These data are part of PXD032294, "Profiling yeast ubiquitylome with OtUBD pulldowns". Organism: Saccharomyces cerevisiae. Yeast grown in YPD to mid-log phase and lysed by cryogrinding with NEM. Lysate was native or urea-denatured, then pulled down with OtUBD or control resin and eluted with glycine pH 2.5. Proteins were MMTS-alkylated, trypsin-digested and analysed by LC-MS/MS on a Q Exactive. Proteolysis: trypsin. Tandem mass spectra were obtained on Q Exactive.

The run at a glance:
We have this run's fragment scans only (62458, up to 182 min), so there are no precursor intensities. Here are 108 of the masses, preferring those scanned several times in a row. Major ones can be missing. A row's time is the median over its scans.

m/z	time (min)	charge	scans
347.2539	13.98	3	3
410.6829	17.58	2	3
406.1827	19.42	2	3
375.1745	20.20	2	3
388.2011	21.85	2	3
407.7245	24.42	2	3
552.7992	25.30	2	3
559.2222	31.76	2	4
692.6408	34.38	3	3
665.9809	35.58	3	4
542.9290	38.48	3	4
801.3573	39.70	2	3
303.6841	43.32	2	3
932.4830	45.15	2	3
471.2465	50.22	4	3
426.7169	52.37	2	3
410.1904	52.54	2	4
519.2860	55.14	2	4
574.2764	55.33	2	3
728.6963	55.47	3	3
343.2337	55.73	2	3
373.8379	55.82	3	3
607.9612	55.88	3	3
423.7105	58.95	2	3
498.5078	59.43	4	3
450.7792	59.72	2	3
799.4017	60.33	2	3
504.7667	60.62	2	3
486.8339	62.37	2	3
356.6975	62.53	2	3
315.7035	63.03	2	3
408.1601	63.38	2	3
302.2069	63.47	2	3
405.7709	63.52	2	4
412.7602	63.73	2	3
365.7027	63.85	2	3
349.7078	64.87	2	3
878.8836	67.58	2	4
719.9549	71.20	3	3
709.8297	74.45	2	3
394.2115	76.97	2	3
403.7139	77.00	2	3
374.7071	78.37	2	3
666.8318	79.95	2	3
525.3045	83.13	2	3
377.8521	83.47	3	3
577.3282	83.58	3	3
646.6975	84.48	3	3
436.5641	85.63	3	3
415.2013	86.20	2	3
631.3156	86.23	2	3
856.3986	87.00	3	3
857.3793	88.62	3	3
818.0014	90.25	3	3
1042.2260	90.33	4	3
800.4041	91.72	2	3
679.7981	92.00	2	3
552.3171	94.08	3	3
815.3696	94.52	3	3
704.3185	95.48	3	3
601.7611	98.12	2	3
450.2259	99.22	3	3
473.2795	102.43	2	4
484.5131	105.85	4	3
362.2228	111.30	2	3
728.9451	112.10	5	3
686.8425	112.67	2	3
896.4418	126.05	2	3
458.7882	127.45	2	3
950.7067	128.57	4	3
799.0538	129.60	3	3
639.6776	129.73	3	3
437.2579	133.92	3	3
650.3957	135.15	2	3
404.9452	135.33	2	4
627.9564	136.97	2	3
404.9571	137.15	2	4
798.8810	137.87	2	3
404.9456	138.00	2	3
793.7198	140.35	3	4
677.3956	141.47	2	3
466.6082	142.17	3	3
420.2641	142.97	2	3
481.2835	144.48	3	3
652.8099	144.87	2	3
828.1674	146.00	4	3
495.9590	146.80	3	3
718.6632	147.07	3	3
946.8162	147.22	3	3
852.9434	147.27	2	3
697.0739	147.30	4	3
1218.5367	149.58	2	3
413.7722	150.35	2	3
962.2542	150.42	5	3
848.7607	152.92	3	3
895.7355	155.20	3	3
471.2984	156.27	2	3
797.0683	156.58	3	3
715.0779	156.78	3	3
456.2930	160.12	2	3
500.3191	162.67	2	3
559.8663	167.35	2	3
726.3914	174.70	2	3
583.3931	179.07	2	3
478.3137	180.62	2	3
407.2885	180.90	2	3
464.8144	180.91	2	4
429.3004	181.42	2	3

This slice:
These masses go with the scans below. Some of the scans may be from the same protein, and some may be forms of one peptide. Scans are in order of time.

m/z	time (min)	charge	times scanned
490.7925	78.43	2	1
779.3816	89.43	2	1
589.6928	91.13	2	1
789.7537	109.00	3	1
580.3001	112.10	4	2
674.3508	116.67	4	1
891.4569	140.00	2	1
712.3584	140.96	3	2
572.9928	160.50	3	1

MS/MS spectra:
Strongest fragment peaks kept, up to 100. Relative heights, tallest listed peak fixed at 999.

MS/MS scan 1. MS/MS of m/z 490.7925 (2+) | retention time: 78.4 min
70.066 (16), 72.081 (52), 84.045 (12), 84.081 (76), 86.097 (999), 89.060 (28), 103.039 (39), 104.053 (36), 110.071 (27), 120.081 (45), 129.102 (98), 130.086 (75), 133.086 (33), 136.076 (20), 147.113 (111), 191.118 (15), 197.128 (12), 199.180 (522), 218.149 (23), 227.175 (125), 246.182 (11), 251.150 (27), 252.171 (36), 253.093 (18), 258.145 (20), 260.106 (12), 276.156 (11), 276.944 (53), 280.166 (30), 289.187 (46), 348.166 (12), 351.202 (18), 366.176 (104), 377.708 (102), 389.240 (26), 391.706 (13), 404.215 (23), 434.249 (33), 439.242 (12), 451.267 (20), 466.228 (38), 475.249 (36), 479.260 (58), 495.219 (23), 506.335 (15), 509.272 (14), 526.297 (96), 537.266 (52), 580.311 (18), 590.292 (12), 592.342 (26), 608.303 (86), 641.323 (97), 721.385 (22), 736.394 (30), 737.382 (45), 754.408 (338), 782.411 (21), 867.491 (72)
First choice: LLIDHLEK (almost certain, 99%)
Marked peaks:
ion	m/z
y(1)	147.113
y(2)	276.156
y(3)	389.240
y(4)	526.297
y(5)	641.323
y(6)	754.408
y(6) 2+	377.708
y(7)	867.491
y(7) 2+	434.249
b(2)	227.175
b(5)	592.342
y(1)-H2O	129.102
y(1)-NH3	130.086
y(2)-H2O	258.145
y(4)-NH3	509.272
y(6)-H2O	736.394
y(6)-NH3	737.382
a(2)	199.180
internal HL	251.150
internal DH	253.093
internal IDH	366.176
internal LIDH	479.260
internal DHLE	495.219
imm E-H2O	84.045
imm K-NH3	84.081
imm L/I	86.097
imm H	110.071

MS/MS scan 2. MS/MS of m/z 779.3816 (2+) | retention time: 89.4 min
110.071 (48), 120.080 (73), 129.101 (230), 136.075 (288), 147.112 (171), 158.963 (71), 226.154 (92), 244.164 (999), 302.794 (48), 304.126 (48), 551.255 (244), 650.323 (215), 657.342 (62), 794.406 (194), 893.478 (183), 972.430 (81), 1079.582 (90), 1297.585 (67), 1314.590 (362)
First choice: EGYESVVHALNDPK (highly likely, 90%)
Marked peaks:
ion	m/z
y(1)	147.112
y(2)	244.164
y(7)	794.406
y(8)	893.478
y(10)	1079.582
b(9)	972.430
b(12)	1314.590
y(1)-H2O	129.101
y(2)-H2O	226.154
imm H	110.071
imm Y	136.075

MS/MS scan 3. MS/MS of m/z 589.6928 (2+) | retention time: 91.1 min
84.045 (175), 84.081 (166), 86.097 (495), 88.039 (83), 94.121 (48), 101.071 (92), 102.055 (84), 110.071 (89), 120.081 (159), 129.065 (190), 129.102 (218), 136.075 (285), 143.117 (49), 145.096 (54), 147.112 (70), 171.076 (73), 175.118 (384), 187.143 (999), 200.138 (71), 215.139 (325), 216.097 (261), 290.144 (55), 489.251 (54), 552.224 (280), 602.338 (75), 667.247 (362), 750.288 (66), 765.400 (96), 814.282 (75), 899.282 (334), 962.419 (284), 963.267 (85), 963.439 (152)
First choice: TNC[Methylthio]M[Oxidation]DC[Methylthio]LDR (almost certain, 99%)
Marked peaks:
ion	m/z
y(1)	175.118
y(2)	290.144
y(4)	552.224
y(5)	667.247
y(6)	814.282
b(2)	216.097
y(6)-CH4SO	750.288
y(7)-CH4SO	899.282
imm L/I	86.097
imm D	88.039

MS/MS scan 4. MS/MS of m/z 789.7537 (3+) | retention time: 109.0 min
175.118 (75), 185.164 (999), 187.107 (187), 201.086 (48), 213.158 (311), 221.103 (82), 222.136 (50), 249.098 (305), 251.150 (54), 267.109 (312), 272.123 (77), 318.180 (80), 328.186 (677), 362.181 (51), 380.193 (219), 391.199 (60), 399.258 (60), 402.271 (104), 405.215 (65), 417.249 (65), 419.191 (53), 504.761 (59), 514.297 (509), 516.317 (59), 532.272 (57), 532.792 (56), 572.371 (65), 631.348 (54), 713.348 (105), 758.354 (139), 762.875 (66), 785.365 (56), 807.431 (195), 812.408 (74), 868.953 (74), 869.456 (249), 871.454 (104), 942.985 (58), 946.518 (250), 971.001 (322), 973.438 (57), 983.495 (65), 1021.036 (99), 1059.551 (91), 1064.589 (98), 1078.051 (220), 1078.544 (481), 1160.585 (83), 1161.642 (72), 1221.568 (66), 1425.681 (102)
First choice: LVDVGFLVVHQTHDKEQQFK (highly likely, 90%)
Marked peaks:
ion	m/z
y(6)	807.431
y(9)	1160.585
y(11)	1425.681
y(11) 2+	713.348
y(12) 2+	762.875
y(13) 2+	812.408
y(14) 2+	868.953
y(16) 2+	971.001
y(18) 2+	1078.051
b(2)	213.158
b(3)	328.186
b(6)	631.348
y(3)-NH3	405.215
a(2)	185.164
internal DVG	272.123
internal GFL	318.180
internal VGFL	417.249
internal DVGF	419.191
y(18) 2+ M+1	1078.544

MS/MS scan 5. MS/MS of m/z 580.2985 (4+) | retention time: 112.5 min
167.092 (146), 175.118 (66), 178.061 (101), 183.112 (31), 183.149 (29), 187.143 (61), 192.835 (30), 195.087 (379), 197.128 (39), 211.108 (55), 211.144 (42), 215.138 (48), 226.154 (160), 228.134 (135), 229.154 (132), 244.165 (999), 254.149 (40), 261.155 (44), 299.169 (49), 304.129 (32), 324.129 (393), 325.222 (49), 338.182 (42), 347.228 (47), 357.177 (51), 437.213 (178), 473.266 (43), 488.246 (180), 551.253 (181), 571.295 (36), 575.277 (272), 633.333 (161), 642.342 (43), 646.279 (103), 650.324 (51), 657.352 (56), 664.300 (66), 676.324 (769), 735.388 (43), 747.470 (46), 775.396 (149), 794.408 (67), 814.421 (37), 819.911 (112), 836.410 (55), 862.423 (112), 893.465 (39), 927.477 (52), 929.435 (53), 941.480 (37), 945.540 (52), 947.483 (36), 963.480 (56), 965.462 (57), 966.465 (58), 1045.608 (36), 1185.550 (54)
First choice: GHELPVKEGYESVVHALNDPK (highly likely, 90%)
Marked peaks:
ion	m/z
y(2)	244.165
y(6)	657.352
y(7)	794.408
y(17) 2+	941.480
b(2)	195.087
b(3)	324.129
b(4)	437.213
b(6)	633.333
b(9)	947.483
y(2)-H2O	226.154
a(2)	167.092
internal ALN	299.169
internal PVK	325.222

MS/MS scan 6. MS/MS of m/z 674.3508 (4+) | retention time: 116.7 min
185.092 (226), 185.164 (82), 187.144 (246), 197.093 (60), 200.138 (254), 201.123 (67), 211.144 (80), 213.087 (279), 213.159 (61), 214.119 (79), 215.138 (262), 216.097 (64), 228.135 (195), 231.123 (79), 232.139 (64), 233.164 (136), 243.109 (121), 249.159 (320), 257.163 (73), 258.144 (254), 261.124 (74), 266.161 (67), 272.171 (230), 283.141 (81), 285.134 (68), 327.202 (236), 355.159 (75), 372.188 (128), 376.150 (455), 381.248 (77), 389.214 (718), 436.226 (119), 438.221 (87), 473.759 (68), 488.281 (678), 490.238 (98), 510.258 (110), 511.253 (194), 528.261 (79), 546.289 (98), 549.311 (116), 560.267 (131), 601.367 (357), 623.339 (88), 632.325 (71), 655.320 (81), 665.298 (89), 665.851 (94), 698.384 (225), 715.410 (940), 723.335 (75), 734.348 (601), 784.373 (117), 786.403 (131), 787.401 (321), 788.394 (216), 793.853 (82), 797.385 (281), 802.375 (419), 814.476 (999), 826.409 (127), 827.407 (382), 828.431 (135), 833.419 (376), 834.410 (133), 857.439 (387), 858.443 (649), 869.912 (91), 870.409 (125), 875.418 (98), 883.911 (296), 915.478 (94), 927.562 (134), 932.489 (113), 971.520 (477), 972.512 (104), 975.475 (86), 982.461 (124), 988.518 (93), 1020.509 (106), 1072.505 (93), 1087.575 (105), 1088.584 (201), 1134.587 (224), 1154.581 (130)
First choice: KHFDQQKELYGDNYLVNLVNQK via the M+1 peak (almost certain, 99%)
Marked peaks:
ion	m/z
y(3)	389.214
y(4)	488.281
y(5)	601.367
y(6)	715.410
y(7)	814.476
y(8)	927.562
b(2)	266.161
b(4)	528.261
b(6)	784.373
b(13) 2+	802.375
b(14) 2+	883.911
y(2)-NH3	258.144
y(3)-NH3	372.188
y(6)-NH3	698.384
internal LVN	327.202

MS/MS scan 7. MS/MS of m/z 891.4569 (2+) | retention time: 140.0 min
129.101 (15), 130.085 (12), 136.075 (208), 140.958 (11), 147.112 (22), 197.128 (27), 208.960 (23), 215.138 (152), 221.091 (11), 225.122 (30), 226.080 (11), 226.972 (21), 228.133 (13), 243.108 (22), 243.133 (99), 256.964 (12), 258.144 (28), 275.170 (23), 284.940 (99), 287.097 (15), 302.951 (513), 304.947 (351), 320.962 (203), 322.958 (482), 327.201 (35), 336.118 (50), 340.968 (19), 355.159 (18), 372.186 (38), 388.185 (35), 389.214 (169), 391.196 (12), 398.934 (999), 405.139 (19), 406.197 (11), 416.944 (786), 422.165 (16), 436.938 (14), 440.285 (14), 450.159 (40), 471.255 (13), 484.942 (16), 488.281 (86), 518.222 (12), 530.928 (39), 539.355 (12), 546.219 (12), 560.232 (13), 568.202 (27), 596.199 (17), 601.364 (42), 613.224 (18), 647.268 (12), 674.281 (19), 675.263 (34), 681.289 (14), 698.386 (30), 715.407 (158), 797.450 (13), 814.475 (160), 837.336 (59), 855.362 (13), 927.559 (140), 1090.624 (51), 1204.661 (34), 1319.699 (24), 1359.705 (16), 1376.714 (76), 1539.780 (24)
First choice: ELYGDNYLVNLVNQK (almost certain, 99%)
Marked peaks:
ion	m/z
y(1)	147.112
y(2)	275.170
y(3)	389.214
y(4)	488.281
y(5)	601.364
y(6)	715.407
y(7)	814.475
y(8)	927.559
y(9)	1090.624
y(10)	1204.661
y(11)	1319.699
y(12)	1376.714
y(13)	1539.780
b(2)	243.133
b(3)	406.197
y(1)-H2O	129.101
y(1)-NH3	130.085
y(2)-NH3	258.144
y(3)-NH3	372.186
y(4)-NH3	471.255
y(6)-NH3	698.386
y(7)-NH3	797.450
b(2)-H2O	225.122
b(3)-H2O	388.185
b(5)-H2O	560.232
b(6)-H2O	674.281
b(6)-NH3	675.263
b(7)-H2O	837.336
a(2)	215.138
internal GDN	287.097
internal LVN	327.201
internal YGD	336.118
internal NYL	391.196
internal LVNL	440.285
internal YGDN	450.159
imm Y	136.075

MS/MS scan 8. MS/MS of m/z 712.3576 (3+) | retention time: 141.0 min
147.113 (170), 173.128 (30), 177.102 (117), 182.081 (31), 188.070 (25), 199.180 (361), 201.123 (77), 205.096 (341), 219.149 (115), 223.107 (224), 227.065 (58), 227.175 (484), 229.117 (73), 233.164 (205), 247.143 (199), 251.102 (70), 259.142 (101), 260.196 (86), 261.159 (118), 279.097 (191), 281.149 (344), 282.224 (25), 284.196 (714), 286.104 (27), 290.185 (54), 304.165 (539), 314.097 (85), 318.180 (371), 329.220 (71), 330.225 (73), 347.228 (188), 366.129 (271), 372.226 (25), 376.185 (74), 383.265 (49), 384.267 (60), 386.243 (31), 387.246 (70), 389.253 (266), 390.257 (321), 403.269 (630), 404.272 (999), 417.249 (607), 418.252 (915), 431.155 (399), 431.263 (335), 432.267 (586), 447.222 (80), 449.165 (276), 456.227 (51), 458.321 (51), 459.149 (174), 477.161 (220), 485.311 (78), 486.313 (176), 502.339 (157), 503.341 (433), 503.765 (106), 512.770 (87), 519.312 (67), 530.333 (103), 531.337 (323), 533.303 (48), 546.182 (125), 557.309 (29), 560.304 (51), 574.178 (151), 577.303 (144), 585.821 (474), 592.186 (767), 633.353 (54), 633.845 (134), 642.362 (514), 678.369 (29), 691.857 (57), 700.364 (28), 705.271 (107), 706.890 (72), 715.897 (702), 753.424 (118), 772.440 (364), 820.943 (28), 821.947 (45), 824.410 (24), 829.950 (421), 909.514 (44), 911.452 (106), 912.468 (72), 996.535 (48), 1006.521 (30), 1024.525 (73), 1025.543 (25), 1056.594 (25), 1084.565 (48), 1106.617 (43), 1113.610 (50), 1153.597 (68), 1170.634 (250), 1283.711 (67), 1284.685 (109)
First choice: [Gln->pyro-Glu]-QDSYDLFLGGFRPHTASIK (almost certain, 99%)
Marked peaks:
ion	m/z
y(1)	147.113
y(2)	260.196
y(3)	347.228
y(5)	519.312
y(7)	753.424
y(9)	1056.594
y(10)	1113.610
y(10) 2+	557.309
y(11)	1170.634
y(11) 2+	585.821
y(12)	1283.711
y(12) 2+	642.362
y(13) 2+	715.897
y(14) 2+	772.440
y(15) 2+	829.950
b(2)	227.065
b(3)	314.097
b(4)	477.161
b(5)	592.186
b(6)	705.271
y(3)-H2O	329.220
y(4)-NH3 2+	201.123
y(11)-NH3	1153.597
y(11)-NH3 2+	577.303
y(12)-H2O 2+	633.353
y(12)-NH3 2+	633.845
y(13)-H2O 2+	706.890
y(15)-H2O 2+	820.943
b(4)-H2O	459.149
b(5)-H2O	574.178
a(3)	286.104
a(4)	449.165
internal FLG	318.180
internal DSY	366.129
internal DLF	376.185
internal LFLG	431.263

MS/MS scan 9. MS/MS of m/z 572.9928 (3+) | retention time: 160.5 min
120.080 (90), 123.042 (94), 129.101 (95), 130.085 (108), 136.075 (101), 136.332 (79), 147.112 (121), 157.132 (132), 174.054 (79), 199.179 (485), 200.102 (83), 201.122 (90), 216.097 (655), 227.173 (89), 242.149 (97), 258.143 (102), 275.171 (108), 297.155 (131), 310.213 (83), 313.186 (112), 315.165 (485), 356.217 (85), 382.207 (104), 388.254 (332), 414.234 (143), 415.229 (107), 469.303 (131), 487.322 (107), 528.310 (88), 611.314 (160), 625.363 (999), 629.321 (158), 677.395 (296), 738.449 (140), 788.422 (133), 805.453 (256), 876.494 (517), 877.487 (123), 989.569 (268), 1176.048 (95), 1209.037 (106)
First choice: TNVVQSVLAQW[Trp->Kynurenin]VLQK (highly likely, 90%)
Marked peaks:
ion	m/z
y(1)	147.112
y(2)	275.171
y(3)	388.254
y(4)	487.322
y(5)	677.395
y(6)	805.453
y(7)	876.494
y(8)	989.569
b(2)	216.097
b(3)	315.165
b(4)	414.234
b(6)	629.321
y(1)-H2O	129.101
y(1)-NH3	130.085
y(2)-NH3	258.143
y(6)-NH3	788.422
b(3)-H2O	297.155
b(6)-H2O	611.314
internal AQ	200.102
internal LQ	242.149
internal NVV	313.186

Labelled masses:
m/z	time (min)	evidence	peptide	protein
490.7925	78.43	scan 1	LLIDHLEK	SAC1
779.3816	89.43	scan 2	EGYESVVHALNDPK	SAC1
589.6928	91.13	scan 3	TNC[Methylthio]M[Oxidation]DC[Methylthio]LDR	SAC1
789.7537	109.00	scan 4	LVDVGFLVVHQTHDKEQQFK	SAC1
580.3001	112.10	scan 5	GHELPVKEGYESVVHALNDPK	SAC1
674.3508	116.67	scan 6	KHFDQQKELYGDNYLVNLVNQK via the M+1 peak	SAC1
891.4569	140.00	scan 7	ELYGDNYLVNLVNQK	SAC1
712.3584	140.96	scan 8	[Gln->pyro-Glu]-QDSYDLFLGGFRPHTASIK	SAC1
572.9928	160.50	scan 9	TNVVQSVLAQW[Trp->Kynurenin]VLQK	SAC1

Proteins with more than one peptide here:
- Scans 1, 2, 3, 4, 5, 6, 7, 8 and 9: 9 peptides of Phosphatidylinositol-3-phosphatase SAC1 (SAC1, P32368). These scans cover residues 287-329, 351-358, 390-413, 495-513 and 585-604 of its 623 residues.